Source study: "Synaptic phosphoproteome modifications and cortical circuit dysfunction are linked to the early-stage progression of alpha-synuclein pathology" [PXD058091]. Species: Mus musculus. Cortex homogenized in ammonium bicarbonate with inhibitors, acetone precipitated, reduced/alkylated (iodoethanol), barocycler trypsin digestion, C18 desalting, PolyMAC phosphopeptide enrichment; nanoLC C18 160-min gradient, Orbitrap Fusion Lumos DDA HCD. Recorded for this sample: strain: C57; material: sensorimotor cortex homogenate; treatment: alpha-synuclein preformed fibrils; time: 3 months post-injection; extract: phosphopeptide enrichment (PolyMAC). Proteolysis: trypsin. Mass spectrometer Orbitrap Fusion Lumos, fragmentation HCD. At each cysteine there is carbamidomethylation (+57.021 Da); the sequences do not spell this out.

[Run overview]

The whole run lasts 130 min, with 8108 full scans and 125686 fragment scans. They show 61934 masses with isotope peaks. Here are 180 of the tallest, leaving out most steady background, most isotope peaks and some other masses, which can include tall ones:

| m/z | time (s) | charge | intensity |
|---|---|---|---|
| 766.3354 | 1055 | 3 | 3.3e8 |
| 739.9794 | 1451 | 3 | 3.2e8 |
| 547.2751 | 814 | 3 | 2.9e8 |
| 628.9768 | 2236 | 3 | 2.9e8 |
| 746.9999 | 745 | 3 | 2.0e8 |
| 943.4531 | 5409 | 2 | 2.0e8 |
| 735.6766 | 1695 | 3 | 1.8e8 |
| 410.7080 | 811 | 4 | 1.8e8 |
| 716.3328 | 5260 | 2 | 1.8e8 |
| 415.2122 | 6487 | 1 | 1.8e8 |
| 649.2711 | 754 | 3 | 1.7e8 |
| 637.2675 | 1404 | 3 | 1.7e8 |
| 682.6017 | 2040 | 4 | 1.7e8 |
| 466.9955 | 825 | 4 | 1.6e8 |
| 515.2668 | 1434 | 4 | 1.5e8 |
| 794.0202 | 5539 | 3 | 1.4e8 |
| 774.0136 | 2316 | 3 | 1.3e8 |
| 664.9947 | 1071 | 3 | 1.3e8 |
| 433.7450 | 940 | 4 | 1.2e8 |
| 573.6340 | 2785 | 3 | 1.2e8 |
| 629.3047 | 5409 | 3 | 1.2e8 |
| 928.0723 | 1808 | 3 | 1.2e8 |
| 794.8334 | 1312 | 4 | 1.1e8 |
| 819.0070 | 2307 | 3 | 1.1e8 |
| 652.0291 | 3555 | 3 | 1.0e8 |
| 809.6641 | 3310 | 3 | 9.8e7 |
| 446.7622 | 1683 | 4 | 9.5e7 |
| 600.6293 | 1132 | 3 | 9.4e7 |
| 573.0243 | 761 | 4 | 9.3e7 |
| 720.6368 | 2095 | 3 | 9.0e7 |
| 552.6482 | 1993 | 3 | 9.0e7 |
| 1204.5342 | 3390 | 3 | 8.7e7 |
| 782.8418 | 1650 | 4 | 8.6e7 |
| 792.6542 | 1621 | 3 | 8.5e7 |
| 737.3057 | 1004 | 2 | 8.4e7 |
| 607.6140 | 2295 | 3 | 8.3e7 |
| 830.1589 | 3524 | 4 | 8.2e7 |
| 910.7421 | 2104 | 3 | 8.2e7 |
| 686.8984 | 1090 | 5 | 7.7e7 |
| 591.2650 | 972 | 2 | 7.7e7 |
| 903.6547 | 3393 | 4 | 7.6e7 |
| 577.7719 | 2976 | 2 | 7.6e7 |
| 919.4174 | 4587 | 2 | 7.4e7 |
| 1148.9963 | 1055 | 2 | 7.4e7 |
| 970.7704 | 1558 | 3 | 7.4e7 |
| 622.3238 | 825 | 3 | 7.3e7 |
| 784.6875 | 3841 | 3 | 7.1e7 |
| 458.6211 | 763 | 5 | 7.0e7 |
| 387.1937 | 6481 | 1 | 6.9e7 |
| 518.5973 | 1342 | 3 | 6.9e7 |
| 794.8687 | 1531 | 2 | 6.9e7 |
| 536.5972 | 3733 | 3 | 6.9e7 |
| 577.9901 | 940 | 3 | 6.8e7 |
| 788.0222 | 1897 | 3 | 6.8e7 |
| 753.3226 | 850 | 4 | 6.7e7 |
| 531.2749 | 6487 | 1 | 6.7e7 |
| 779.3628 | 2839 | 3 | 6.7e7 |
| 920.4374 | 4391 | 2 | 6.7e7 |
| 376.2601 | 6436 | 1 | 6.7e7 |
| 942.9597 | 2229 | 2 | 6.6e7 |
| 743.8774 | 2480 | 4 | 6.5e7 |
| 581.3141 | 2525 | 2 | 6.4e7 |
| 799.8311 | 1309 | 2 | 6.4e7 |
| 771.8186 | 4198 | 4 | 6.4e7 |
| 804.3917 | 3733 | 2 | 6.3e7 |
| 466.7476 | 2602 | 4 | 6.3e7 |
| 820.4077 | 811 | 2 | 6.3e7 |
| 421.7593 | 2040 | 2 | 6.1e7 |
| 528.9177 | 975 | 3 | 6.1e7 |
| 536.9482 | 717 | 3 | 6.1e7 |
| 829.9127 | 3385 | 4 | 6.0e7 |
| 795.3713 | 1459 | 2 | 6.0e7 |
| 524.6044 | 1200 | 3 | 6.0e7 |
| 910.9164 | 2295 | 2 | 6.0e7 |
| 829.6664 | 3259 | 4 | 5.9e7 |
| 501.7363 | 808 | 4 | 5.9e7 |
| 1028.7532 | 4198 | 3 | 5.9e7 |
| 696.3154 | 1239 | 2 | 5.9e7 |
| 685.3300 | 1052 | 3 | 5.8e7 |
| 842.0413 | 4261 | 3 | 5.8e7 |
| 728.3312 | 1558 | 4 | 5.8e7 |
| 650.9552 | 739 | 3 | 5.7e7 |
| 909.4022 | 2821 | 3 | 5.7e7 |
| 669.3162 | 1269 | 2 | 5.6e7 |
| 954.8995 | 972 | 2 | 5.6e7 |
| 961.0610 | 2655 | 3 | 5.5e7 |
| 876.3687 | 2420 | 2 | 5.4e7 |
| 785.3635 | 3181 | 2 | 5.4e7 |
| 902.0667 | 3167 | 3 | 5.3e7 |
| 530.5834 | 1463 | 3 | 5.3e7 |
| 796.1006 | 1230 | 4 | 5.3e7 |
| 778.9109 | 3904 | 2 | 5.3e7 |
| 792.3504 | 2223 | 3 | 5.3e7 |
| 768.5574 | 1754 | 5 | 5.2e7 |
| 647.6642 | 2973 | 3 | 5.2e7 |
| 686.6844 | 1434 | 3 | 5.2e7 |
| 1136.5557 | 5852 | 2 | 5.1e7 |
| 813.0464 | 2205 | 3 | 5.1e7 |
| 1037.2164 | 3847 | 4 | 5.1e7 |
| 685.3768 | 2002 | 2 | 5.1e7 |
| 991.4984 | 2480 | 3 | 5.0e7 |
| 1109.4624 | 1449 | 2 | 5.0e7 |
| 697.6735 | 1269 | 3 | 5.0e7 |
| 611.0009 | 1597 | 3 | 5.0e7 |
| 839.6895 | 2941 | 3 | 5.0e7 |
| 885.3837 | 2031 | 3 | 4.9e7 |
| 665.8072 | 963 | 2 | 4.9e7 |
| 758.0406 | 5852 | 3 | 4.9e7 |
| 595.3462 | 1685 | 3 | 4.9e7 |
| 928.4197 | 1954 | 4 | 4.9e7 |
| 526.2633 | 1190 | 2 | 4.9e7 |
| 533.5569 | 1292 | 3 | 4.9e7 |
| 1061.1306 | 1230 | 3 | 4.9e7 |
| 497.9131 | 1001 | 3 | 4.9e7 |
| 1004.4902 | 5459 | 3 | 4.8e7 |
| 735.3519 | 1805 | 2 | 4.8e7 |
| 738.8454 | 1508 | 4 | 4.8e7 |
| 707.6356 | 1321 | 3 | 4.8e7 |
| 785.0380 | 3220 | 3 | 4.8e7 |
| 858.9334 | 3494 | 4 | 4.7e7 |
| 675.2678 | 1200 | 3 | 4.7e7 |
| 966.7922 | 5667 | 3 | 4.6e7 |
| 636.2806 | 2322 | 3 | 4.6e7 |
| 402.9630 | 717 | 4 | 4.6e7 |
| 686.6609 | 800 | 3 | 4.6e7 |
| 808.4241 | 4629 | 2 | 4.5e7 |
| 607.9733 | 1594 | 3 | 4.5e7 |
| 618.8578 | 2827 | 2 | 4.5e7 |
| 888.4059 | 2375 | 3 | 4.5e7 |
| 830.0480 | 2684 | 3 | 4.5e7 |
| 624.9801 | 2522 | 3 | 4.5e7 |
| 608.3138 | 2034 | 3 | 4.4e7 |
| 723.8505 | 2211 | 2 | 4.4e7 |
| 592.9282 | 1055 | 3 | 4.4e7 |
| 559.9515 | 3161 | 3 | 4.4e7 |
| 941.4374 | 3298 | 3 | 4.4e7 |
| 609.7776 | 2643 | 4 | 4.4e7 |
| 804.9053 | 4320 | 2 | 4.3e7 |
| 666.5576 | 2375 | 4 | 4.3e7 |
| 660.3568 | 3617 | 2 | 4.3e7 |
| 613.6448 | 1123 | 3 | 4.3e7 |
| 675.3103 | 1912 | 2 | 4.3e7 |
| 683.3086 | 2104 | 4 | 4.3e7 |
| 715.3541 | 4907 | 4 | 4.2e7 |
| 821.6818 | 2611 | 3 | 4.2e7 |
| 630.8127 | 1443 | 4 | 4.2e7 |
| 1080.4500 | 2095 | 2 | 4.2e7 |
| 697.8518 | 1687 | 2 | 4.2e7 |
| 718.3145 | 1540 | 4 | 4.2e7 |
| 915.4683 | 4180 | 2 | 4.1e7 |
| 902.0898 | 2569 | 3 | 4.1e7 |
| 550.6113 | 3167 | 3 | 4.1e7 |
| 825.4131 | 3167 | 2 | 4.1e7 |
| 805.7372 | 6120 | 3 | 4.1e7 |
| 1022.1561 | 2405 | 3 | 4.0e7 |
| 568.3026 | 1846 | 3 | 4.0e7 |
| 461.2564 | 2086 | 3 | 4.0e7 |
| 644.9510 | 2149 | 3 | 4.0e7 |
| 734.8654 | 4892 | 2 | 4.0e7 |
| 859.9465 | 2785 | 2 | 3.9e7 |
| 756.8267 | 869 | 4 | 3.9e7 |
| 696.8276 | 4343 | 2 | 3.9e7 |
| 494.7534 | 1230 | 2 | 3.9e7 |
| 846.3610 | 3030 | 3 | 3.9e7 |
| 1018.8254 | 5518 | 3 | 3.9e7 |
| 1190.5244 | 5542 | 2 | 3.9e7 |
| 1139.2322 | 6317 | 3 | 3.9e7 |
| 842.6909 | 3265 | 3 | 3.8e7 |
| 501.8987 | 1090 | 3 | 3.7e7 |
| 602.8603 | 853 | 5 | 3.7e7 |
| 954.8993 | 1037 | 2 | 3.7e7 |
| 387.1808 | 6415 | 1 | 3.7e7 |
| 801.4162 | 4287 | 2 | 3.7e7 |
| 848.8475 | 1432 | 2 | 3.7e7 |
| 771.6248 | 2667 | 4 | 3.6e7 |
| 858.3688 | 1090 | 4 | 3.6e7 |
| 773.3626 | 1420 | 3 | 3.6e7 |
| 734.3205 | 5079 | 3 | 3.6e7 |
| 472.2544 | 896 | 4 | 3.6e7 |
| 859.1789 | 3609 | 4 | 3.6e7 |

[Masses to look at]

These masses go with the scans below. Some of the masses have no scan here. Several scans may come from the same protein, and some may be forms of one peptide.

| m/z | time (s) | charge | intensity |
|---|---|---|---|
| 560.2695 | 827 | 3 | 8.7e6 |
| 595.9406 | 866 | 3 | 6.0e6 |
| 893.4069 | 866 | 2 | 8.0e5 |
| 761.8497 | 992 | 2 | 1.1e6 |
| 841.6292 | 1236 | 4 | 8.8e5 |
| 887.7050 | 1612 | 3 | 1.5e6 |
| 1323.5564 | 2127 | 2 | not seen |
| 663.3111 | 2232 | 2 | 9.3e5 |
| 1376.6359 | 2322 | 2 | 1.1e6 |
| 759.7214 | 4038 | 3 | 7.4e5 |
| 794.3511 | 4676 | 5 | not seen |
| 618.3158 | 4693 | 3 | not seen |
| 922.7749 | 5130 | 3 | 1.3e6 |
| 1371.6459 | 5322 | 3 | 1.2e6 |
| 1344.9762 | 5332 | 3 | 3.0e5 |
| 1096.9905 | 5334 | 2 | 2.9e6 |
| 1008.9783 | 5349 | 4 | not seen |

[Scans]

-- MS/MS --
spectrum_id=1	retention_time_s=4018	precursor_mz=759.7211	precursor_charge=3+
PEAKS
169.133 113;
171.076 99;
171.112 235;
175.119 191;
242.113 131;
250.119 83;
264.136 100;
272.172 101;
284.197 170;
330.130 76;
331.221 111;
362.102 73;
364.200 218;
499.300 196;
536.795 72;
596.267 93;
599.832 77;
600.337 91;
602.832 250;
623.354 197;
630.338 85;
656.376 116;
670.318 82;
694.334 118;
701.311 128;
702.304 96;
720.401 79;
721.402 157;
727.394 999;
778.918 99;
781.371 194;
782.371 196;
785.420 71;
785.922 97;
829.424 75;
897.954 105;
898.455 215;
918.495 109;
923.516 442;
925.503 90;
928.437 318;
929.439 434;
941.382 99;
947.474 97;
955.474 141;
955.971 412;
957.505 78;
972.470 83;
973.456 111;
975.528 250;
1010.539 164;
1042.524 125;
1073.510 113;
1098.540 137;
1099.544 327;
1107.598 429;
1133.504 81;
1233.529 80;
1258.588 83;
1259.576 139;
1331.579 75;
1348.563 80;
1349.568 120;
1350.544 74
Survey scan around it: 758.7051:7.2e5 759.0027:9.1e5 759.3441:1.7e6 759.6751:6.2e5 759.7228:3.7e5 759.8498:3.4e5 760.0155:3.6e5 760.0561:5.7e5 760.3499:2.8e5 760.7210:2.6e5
Proposed sequence: KASGPLS(+79.97)PPTGPPSPVPMGPAVR (prob. 80%) / KAS(+79.97)GPLSPPTGPPSPVPMGPAVR (prob. 15%)
Protein: Tuberin (Tsc2, Q61037)
Fragment annotation (best match):
- 727.394: y7
- 923.516: y9
- 1107.598: y11
- 975.528: b11-H3PO4
- 602.832: y12++
- 364.200: y7++
- 623.354: b7-H3PO4
- 499.300: y5
- 175.119: y1
- 1010.539: y10
- 242.113: SGP internal
- 1073.510: b11
- 918.495: b10-H3PO4
- 778.918: y16++
- 630.338: y6
- 720.401: b8-H3PO4
- 536.795: b12-H3PO4++

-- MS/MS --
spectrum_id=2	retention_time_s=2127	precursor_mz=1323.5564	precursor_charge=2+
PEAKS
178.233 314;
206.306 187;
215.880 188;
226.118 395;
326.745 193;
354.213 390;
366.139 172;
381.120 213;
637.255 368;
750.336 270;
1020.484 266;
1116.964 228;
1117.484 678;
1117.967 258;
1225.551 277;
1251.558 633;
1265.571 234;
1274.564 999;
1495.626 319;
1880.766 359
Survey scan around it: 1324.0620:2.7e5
Proposed sequence: SLNPQKS(+79.97)GEEEDSGSAAQLGMCNR at M+1 (prob. 50%) / S(+79.97)LNPQKSGEEEDSGSAAQLGMCNR at M+1 (prob. 40%)
Protein: Huntingtin (Htt, P42859)
Fragment annotation (best match):
- 1251.558: y12
- 354.213: PQK internal
- 637.255: y5
- 1495.626: y14
- 750.336: y6

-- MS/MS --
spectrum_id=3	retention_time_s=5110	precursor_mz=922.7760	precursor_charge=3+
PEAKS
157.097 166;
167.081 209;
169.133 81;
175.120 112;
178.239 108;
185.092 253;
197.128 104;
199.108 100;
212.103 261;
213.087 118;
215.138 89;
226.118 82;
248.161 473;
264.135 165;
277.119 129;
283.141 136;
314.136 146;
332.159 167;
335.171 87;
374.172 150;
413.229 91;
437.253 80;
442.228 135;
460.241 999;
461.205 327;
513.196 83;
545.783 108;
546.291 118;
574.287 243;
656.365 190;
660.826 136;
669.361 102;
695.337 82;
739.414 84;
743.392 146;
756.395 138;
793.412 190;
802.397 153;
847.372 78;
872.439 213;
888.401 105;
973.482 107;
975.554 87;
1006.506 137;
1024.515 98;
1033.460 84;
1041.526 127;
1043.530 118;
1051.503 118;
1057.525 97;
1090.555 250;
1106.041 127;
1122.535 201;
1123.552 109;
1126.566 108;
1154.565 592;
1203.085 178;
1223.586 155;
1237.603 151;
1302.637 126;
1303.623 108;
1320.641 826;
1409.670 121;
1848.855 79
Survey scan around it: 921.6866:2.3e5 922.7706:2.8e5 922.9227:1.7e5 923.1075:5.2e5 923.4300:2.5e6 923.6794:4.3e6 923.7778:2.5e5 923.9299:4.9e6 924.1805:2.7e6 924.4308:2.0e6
Proposed sequence: YPS(+79.97)PPVGSVSAPNLPTAEENLEYVR (prob. 50%) / YPSPPVGSVS(+79.97)APNLPTAEENLEYVR (prob. 25%) / YPSPPVGS(+79.97)VSAPNLPTAEENLEYVR (prob. 15%)
Protein: Crk-like protein (Crkl, P47941)
Fragment annotation (best match):
- 1320.641: y11
- 1122.535: y9
- 793.412: y6
- 1223.586: y10
- 660.826: y11++
- 1302.637: y11-H2O
- 1051.503: y8
- 175.120: y1
- 1303.623: y11-NH3
- 1024.515: b11-H3PO4
- 437.253: y3

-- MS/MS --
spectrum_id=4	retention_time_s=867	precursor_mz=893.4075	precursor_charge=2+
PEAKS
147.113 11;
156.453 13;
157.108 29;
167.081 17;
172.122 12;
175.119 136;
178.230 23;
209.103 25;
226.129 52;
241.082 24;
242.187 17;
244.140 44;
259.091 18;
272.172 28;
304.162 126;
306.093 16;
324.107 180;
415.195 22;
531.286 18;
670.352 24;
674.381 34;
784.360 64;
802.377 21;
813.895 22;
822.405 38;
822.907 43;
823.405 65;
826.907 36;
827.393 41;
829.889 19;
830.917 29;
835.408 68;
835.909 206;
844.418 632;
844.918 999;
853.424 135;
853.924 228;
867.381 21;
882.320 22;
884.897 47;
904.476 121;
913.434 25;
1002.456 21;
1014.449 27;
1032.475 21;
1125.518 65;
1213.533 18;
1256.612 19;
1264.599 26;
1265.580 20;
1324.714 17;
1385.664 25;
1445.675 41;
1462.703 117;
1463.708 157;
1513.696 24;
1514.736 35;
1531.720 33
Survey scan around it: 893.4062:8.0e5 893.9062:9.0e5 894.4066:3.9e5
Proposed sequence: RS(+79.97)PTSTGDTELKEER (prob. 99%)
Protein: MAP/microtubule affinity-regulating kinase 4 (Mark4, Q8CIP4)
Fragment annotation:
- 844.918: precursor-H3PO4++ iso1
- 844.418: precursor-H3PO4++
- 324.107: b2
- 1463.708: y13 iso1
- 175.119: y1
- 304.162: y2
- 904.476: y7
- 1462.703: y13
- 784.360: b8-H3PO4
- 226.129: b2-H3PO4
- 884.897: precursor-NH3++
- 1445.675: y13-NH3
- 674.381: y5
- 1531.720: y14-H3PO4
- 157.108: y1-H2O
- 1014.449: b10-H3PO4
- 1264.599: y11
- 1513.696: b14-H3PO4
- 415.195: y3-H2O
- 306.093: b2-H2O

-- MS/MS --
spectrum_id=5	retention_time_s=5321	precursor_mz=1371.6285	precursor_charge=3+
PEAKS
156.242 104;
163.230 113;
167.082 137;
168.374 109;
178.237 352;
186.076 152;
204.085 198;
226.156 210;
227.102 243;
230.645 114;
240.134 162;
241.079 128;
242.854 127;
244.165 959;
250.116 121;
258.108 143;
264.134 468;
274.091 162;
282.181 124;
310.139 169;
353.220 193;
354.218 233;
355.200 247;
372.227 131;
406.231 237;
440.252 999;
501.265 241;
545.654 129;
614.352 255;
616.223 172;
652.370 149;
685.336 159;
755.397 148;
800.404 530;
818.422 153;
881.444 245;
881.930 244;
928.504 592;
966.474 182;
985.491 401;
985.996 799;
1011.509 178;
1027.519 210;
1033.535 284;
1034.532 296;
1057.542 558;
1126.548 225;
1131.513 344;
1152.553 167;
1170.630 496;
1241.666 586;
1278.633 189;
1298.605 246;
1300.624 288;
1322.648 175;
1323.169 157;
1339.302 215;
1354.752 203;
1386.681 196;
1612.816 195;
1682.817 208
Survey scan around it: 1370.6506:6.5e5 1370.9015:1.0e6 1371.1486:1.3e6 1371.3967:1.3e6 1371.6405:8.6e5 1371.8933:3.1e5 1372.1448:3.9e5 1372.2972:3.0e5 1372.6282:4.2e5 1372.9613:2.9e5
Proposed sequence: KLES(+79.97)PPPSTNPFLEDETT(+79.97)PEMEELALEKGELEQPK (prob. 55%) / KLES(+79.97)PPPSTNPFLEDET(+79.97)TPEMEELALEKGELEQPK (prob. 15%) / KLESPPPS(+79.97)TNPFLEDETT(+79.97)PEMEELALEKGELEQPK (prob. 10%)
Protein: Vacuolar protein sorting-associated protein 53 homolog (Vps53, Q8CCB4), if the peptide is right
Fragment annotation (best match):
- 440.252: b4-H3PO4
- 244.165: y2
- 985.996: y17++ iso1
- 928.504: y8
- 1241.666: y11
- 1057.542: y9
- 800.404: y7
- 1170.630: y10
- 985.491: y17++
- 1131.513: b10
- 1034.532: b10-H3PO4 iso1
- 1033.535: b10-H3PO4
- 614.352: y5
- 355.200: y3-NH3
- 227.102: PE internal
- 501.265: y4
- 226.156: y2-H2O
- 1354.752: y12
- 1612.816: y14
- 353.220: b3-H2O
- 616.223: PEMEE internal
- 258.108: EQ internal
- 372.227: y3

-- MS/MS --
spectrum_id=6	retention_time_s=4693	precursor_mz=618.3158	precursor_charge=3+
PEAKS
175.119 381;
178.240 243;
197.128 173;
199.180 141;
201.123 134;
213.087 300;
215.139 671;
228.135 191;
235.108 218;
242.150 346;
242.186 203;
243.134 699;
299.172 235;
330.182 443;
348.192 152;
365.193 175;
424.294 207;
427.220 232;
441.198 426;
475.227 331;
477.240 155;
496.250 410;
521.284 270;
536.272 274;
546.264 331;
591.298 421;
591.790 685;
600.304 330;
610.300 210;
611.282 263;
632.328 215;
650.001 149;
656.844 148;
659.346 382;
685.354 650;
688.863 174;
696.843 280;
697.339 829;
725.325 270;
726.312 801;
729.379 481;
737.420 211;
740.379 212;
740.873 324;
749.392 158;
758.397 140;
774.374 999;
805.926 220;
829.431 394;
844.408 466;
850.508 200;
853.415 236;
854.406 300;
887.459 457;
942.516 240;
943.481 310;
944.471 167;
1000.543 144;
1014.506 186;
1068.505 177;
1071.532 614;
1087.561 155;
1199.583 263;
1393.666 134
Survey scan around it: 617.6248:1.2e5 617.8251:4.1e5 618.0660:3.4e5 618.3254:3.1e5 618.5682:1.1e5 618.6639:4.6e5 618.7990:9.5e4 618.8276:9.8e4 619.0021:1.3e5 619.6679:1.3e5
Proposed sequence: not identified
Several fragments fit a peptide of similar m/z: FSLIDLAGNER/2 at m/z 617.83, with y1 175.119, b2 235.108, b3 348.192, y4 475.227, y5 546.264, y6 659.346, y7 774.374, y8 887.459, y9 1000.543

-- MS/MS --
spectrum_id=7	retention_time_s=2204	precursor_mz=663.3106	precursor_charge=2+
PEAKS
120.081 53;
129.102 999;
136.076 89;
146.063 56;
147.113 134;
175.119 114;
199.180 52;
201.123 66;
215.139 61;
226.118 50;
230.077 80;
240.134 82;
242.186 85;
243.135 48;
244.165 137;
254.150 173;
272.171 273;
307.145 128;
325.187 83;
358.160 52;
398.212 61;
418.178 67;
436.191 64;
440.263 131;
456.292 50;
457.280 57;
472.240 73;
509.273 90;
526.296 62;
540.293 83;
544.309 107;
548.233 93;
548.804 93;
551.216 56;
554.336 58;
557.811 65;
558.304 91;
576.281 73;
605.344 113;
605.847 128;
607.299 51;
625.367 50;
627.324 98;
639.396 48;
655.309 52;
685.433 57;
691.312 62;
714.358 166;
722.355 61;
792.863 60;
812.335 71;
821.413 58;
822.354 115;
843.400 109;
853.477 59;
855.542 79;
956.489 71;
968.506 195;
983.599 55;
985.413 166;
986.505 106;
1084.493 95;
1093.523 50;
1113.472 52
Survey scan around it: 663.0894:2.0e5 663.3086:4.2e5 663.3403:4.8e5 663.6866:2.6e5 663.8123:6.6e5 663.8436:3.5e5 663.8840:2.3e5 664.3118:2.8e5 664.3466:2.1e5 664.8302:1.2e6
Proposed sequence: ASLLESSAAGS(+79.97)PR (prob. 95%)
Protein: A-kinase anchor protein 5 (Akap5, D3YVF0)
Fragment annotation:
- 272.171: y2
- 254.150: b3-H2O
- 714.358: y8-H3PO4
- 244.165: a3
- 175.119: y1
- 843.400: y9-H3PO4
- 627.324: y7-H3PO4
- 540.293: y6-H3PO4
- 812.335: y8
- 956.489: y10-H3PO4
- 398.212: y4-H3PO4

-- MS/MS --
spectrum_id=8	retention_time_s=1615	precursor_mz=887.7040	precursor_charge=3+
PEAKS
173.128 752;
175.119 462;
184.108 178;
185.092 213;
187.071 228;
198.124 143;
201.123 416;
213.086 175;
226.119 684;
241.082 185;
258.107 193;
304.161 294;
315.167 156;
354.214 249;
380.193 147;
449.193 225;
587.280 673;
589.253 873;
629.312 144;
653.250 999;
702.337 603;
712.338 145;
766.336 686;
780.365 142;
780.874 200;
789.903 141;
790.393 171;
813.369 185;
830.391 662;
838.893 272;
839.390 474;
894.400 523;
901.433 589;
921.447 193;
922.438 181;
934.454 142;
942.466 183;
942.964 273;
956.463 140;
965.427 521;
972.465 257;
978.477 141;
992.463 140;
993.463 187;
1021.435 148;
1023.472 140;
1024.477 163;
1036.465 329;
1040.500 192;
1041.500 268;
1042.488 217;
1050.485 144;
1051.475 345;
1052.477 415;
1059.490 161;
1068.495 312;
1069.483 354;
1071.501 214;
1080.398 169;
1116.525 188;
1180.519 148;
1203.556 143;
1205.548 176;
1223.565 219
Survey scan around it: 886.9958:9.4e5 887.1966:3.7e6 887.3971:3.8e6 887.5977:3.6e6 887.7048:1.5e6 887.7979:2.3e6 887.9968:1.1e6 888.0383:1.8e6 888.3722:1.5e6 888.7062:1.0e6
Proposed sequence: SLNPQKS(+79.97)GEEEDSGSAAQLGM(+15.99)CNR (prob. 85%) / SLNPQKSGEEEDS(+79.97)GSAAQLGM(+15.99)CNR (prob. 5%)
Protein: Huntingtin (Htt, P42859)
Fragment annotation (best match):
- 653.250: y5
- 589.253: y5-CH4SO
- 173.128: a2
- 766.336: y6
- 830.391: y7-CH4SO
- 702.337: y6-CH4SO
- 901.433: y8-CH4SO
- 894.400: y7
- 965.427: y8
- 175.119: y1
- 201.123: b2
- 1036.465: y9
- 972.465: y9-CH4SO
- 354.214: PQK internal
- 449.193: y3
- 1116.525: y11-CH4SO
- 315.167: b3
- 1021.435: b9
- 1180.519: y11
- 1203.556: y12-CH4SO

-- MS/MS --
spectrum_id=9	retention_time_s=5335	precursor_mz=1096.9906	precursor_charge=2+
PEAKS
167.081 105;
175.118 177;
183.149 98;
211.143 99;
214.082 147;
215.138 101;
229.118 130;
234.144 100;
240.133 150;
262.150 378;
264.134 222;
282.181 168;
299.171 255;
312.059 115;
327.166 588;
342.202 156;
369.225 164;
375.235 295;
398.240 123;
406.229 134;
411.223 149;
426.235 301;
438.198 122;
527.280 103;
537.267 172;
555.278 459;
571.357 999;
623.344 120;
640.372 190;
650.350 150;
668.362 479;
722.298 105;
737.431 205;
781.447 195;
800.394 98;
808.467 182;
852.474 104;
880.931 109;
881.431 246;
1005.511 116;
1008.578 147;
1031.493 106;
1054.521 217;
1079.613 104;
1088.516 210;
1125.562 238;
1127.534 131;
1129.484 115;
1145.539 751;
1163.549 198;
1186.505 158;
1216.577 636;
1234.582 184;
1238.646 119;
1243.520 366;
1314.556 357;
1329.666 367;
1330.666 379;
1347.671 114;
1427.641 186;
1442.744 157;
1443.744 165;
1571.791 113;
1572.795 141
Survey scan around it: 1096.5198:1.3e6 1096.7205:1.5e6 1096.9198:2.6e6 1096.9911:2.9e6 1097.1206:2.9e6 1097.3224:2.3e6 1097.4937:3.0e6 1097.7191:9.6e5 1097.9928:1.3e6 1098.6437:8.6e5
Proposed sequence: SGS(+79.97)IVELLAGGGSSCS(+79.97)PVLSR (prob. 60%) / S(+79.97)GSIVELLAGGGSSCS(+79.97)PVLSR (prob. 30%)
Protein: Huntingtin (Htt, P42859)
Fragment annotation (best match):
- 571.357: y5
- 1145.539: y12-H3PO4
- 1216.577: y13-H3PO4
- 327.166: b4-H3PO4
- 668.362: b7-H3PO4
- 555.278: b6-H3PO4
- 1330.666: y14-H3PO4 iso1
- 262.150: y2
- 1329.666: y14-H3PO4
- 1243.520: y12
- 1314.556: y13
- 426.235: b5-H3PO4
- 375.235: y3
- 299.171: LAGG internal
- 1088.516: y11-H3PO4
- 781.447: b8-H3PO4
- 640.372: y6-H3PO4
- 1427.641: y14
- 175.118: y1
- 1443.744: y15-H3PO4 iso1
- 1186.505: y11
- 1442.744: y15-H3PO4
- 342.202: IVE internal
- 214.082: b3-H3PO4
- 1572.795: y16-H3PO4 iso1
- 229.118: VE internal
- 1129.484: y10
- 312.059: b3
- 1571.791: y16-H3PO4
- 1031.493: y10-H3PO4
- 852.474: b9-H3PO4

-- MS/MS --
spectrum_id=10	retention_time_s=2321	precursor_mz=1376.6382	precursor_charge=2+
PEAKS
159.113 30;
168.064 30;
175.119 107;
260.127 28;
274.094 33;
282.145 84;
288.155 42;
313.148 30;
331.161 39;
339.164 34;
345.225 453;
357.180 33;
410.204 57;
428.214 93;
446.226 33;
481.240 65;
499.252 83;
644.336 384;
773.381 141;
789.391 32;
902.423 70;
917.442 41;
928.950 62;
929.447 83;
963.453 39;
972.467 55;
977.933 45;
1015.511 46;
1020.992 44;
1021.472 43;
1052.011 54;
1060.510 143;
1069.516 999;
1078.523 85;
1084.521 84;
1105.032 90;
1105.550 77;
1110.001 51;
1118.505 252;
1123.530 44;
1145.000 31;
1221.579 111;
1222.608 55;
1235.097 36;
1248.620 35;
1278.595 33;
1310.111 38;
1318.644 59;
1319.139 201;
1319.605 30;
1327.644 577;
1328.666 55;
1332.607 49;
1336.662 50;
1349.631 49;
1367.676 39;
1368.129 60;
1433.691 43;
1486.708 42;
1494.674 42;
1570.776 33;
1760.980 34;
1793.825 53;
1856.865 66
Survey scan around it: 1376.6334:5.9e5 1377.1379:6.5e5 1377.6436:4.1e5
Proposed sequence: SVTSAAPPSPATTHQHS(+79.97)LEEPSN(+0.98)GIR (prob. 70%)
Protein: A-kinase anchor protein 5 (Akap5, D3YVF0), if the peptide is right
Fragment annotation:
- 1069.516: y20-H3PO4++
- 1327.644: precursor-H3PO4++
- 345.225: y3
- 644.336: y6
- 1118.505: y20++
- 773.381: y7
- 1221.579: y11-H3PO4
- 175.119: y1
- 428.214: b5-H2O
- 1105.032: y21-H3PO4++
- 1084.521: y10-H3PO4
- 282.145: PPS internal
- 499.252: b6-H2O
- 929.447: y17-H3PO4++ iso1
- 902.423: y8
- 1856.865: y17-H3PO4
- 928.950: y17-H3PO4++
- 1368.129: precursor-NH3++
- 972.467: y18-H3PO4++
- 1110.001: y20-NH3++
- 1349.631: y12-H3PO4
- 1015.511: y9
- 977.933: y17++
- 1020.992: y19-H3PO4++
- 1021.472: y18++
- 1433.691: b15
- 1486.708: y13-H3PO4
- 288.155: b3
- 331.161: TSAA internal
- 357.180: b4-H2O
- 446.226: b5
- 1570.776: b16
- 1145.000: y21-H2O++
- 159.113: a2
- 260.127: TSA internal

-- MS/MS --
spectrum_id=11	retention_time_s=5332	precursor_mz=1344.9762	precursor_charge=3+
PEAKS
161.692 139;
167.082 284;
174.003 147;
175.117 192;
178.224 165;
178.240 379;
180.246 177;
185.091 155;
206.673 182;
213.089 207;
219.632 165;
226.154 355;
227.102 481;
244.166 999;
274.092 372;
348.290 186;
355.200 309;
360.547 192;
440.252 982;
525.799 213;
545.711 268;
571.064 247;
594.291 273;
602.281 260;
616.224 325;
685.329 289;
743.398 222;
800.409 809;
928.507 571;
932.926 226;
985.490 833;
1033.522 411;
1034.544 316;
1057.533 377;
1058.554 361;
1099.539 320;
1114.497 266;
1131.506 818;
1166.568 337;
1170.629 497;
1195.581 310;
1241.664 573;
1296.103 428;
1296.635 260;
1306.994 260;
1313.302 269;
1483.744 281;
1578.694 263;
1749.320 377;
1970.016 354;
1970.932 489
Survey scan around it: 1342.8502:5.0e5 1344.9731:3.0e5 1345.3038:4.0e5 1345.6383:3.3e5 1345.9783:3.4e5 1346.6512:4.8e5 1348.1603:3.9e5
Proposed sequence: KLES(+79.97)PPPSTNPFLEDETTPEMEELALEKGELEQPK (prob. 80%) / KLESPPPS(+79.97)TNPFLEDETTPEMEELALEKGELEQPK (prob. 5%)
Protein: Vacuolar protein sorting-associated protein 53 homolog (Vps53, Q8CCB4)
Fragment annotation (best match):
- 244.166: y2
- 440.252: b4-H3PO4
- 985.490: y17++
- 1131.506: b10
- 800.409: y7
- 1241.664: y11
- 928.507: y8
- 1170.629: y10
- 227.102: PE internal
- 1033.522: b10-H3PO4
- 1057.533: y9
- 226.154: y2-H2O
- 1970.016: y17
- 616.224: PEMEE internal
- 355.200: y3-NH3
- 167.082: PS-H2O internal
- 594.291: PPPSTN internal
- 1114.497: b10-NH3
- 602.281: PFLED internal
- 743.398: y6
- 185.091: PS internal

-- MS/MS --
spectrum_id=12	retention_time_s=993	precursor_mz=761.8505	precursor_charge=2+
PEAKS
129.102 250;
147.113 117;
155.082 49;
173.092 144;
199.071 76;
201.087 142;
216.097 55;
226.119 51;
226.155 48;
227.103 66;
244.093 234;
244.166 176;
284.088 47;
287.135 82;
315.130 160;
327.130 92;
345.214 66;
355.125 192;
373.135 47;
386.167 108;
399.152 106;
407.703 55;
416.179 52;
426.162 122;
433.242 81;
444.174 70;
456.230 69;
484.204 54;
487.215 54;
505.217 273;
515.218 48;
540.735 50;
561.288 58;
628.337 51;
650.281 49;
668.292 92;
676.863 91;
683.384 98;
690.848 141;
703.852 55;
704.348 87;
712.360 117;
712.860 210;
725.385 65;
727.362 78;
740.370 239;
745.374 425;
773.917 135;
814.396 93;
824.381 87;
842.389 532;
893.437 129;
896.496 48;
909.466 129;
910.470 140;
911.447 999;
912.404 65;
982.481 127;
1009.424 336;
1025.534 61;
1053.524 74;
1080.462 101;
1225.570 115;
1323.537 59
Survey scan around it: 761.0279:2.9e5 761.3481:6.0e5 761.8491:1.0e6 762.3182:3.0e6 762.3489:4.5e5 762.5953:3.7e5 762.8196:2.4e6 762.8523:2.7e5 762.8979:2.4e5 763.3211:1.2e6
Proposed sequence: T(+79.97)STQENVHLSQAK (prob. 65%) / TS(+79.97)TQENVHLSQAK (prob. 20%) / TST(+79.97)QENVHLSQAK (prob. 5%)
Protein: Membrane-bound glycerophospholipid O-acyltransferase 2 (Mboat2, Q8R3I2)
Fragment annotation (best match):
- 129.102: y1-H2O
- 712.860: precursor-H3PO4++
- 147.113: y1
- 683.384: y6
- 433.242: y4
- 1025.534: y9
- 896.496: y8

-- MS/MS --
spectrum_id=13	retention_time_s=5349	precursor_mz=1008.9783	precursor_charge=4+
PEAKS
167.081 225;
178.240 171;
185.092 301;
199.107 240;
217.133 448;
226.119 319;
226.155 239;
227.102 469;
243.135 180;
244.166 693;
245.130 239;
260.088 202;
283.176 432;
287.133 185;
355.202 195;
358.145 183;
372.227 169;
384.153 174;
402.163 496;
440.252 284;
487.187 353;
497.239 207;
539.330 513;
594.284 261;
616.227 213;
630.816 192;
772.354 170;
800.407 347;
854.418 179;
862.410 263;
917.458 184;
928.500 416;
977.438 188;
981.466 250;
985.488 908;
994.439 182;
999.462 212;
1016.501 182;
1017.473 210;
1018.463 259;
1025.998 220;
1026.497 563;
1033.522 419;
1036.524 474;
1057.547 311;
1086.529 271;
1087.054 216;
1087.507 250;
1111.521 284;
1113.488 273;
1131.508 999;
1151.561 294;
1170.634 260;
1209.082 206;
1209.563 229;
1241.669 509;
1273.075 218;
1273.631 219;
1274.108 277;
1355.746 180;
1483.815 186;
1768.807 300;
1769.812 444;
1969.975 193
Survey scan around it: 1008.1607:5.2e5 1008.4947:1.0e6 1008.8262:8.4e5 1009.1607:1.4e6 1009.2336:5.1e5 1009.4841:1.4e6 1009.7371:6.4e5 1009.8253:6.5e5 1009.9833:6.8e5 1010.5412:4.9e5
Proposed sequence: KLES(+79.97)PPPSTNPFLEDETTPEMEELALEKGELEQPK (prob. 90%)
Protein: Vacuolar protein sorting-associated protein 53 homolog (Vps53, Q8CCB4)
Fragment annotation:
- 1131.508: b10
- 985.488: y17++
- 244.166: y2
- 1241.669: y11
- 1033.522: b10-H3PO4
- 928.500: y8
- 487.187: PEME internal
- 800.407: y7
- 1057.547: y9
- 440.252: b4-H3PO4
- 1113.488: b10-H2O
- 1086.529: y19++
- 594.284: PPPSTN internal
- 1170.634: y10
- 226.155: y2-H2O
- 1273.075: y22++
- 616.227: PEMEE internal
- 999.462: b9-H2O
- 1017.473: b9
- 355.202: y3-NH3
- 1969.975: y17
- 1483.815: y13
- 358.145: PEM internal
- 372.227: y3

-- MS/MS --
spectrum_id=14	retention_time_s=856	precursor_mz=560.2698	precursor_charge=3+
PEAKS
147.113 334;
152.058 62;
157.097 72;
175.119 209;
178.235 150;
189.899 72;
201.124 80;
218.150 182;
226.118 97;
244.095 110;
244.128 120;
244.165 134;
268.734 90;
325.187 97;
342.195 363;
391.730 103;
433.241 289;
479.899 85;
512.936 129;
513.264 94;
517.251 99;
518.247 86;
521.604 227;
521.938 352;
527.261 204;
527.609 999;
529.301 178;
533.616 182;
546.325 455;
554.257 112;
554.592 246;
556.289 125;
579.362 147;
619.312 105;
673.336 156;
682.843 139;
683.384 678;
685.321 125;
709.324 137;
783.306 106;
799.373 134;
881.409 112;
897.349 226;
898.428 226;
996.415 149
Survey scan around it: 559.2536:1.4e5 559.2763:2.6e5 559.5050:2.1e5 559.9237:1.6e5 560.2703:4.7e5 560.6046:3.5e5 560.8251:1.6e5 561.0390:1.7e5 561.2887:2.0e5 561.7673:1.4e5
Proposed sequence: RTS(+79.97)TQENVHLSQAK (prob. 45%) / RT(+79.97)STQENVHLSQAK (prob. 25%) / RTST(+79.97)QENVHLSQAK (prob. 25%)
Protein: Membrane-bound glycerophospholipid O-acyltransferase 2 (Mboat2, Q8R3I2)
Fragment annotation (best match):
- 527.609: precursor-H3PO4+++
- 683.384: y6
- 546.325: y5
- 342.195: y6++
- 147.113: y1
- 433.241: y4
- 554.592: precursor-NH3+++
- 897.349: b7
- 218.150: y2
- 529.301: y5-NH3
- 996.415: b8
- 799.373: b7-H3PO4
- 556.289: b5-H3PO4
- 685.321: b6-H3PO4
- 244.095: EN internal
- 783.306: b6
- 619.312: y11-NH3++
- 391.730: y7++
- 518.247: b9-H3PO4++
- 201.124: y2-NH3

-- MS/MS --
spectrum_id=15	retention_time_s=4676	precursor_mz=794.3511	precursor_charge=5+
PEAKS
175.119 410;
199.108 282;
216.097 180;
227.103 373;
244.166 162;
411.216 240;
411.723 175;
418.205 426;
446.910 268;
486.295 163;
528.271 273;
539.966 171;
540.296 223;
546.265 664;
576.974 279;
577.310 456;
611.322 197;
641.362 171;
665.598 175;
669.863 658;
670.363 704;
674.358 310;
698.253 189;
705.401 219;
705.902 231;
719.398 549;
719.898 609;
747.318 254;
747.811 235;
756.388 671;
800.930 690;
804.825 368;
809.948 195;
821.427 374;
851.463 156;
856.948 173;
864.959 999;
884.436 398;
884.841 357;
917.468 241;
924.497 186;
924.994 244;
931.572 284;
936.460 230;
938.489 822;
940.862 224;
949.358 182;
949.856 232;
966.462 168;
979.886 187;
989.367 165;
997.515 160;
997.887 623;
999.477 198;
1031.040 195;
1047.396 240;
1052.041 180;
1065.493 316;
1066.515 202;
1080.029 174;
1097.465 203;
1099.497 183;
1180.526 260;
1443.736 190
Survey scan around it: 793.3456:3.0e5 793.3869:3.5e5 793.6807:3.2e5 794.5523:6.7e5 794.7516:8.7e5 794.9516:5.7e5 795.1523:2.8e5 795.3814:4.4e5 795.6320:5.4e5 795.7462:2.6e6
Proposed sequence: unassigned

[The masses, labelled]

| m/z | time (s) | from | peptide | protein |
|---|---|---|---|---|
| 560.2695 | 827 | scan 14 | RTS(+79.97)TQENVHLSQAK (site uncertain) | Mboat2 |
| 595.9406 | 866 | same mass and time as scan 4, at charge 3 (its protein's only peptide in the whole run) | RS(+79.97)PTSTGDTELKEER | Mark4 (rests on one peptide) |
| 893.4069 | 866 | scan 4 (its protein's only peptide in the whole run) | RS(+79.97)PTSTGDTELKEER | Mark4 (rests on one peptide) |
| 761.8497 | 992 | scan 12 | T(+79.97)STQENVHLSQAK (site uncertain) | Mboat2 |
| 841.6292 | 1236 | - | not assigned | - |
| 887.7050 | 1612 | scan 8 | SLNPQKS(+79.97)GEEEDSGSAAQLGM(+15.99)CNR (site uncertain) | Htt |
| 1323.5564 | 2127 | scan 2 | SLNPQKS(+79.97)GEEEDSGSAAQLGMCNR at M+1 (site uncertain) | Htt |
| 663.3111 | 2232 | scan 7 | ASLLESSAAGS(+79.97)PR | Akap5 |
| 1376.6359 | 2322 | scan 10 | SVTSAAPPSPATTHQHS(+79.97)LEEPSN(+0.98)GIR (uncertain) | Akap5, if the peptide is right |
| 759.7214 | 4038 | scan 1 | KASGPLS(+79.97)PPTGPPSPVPMGPAVR (site uncertain) | Tsc2 |
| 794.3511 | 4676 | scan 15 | not assigned | - |
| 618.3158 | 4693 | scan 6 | not assigned | - |
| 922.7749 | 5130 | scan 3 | YPS(+79.97)PPVGSVSAPNLPTAEENLEYVR (site uncertain) | Crkl |
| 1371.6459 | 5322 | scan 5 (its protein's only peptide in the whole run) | KLES(+79.97)PPPSTNPFLEDETT(+79.97)PEMEELALEKGELEQPK (uncertain) | Vps53, if the peptide is right (rests on one peptide) |
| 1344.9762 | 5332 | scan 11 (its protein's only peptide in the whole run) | KLES(+79.97)PPPSTNPFLEDETTPEMEELALEKGELEQPK (site uncertain) | Vps53 (rests on one peptide) |
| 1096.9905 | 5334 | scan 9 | SGS(+79.97)IVELLAGGGSSCS(+79.97)PVLSR (site uncertain) | Htt |
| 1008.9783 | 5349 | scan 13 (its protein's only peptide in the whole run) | KLES(+79.97)PPPSTNPFLEDETTPEMEELALEKGELEQPK | Vps53 (rests on one peptide) |

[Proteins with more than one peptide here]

- Scans 2, 8 and 9: 2 peptides of Huntingtin (Htt, P42859). These scans cover residues 396-416 and 1847-1870 of its 3119 residues.
- Scans 12 and 14: 2 peptides of Membrane-bound glycerophospholipid O-acyltransferase 2 (Mboat2, Q8R3I2). These scans cover residues 470-483 of its 519 residues.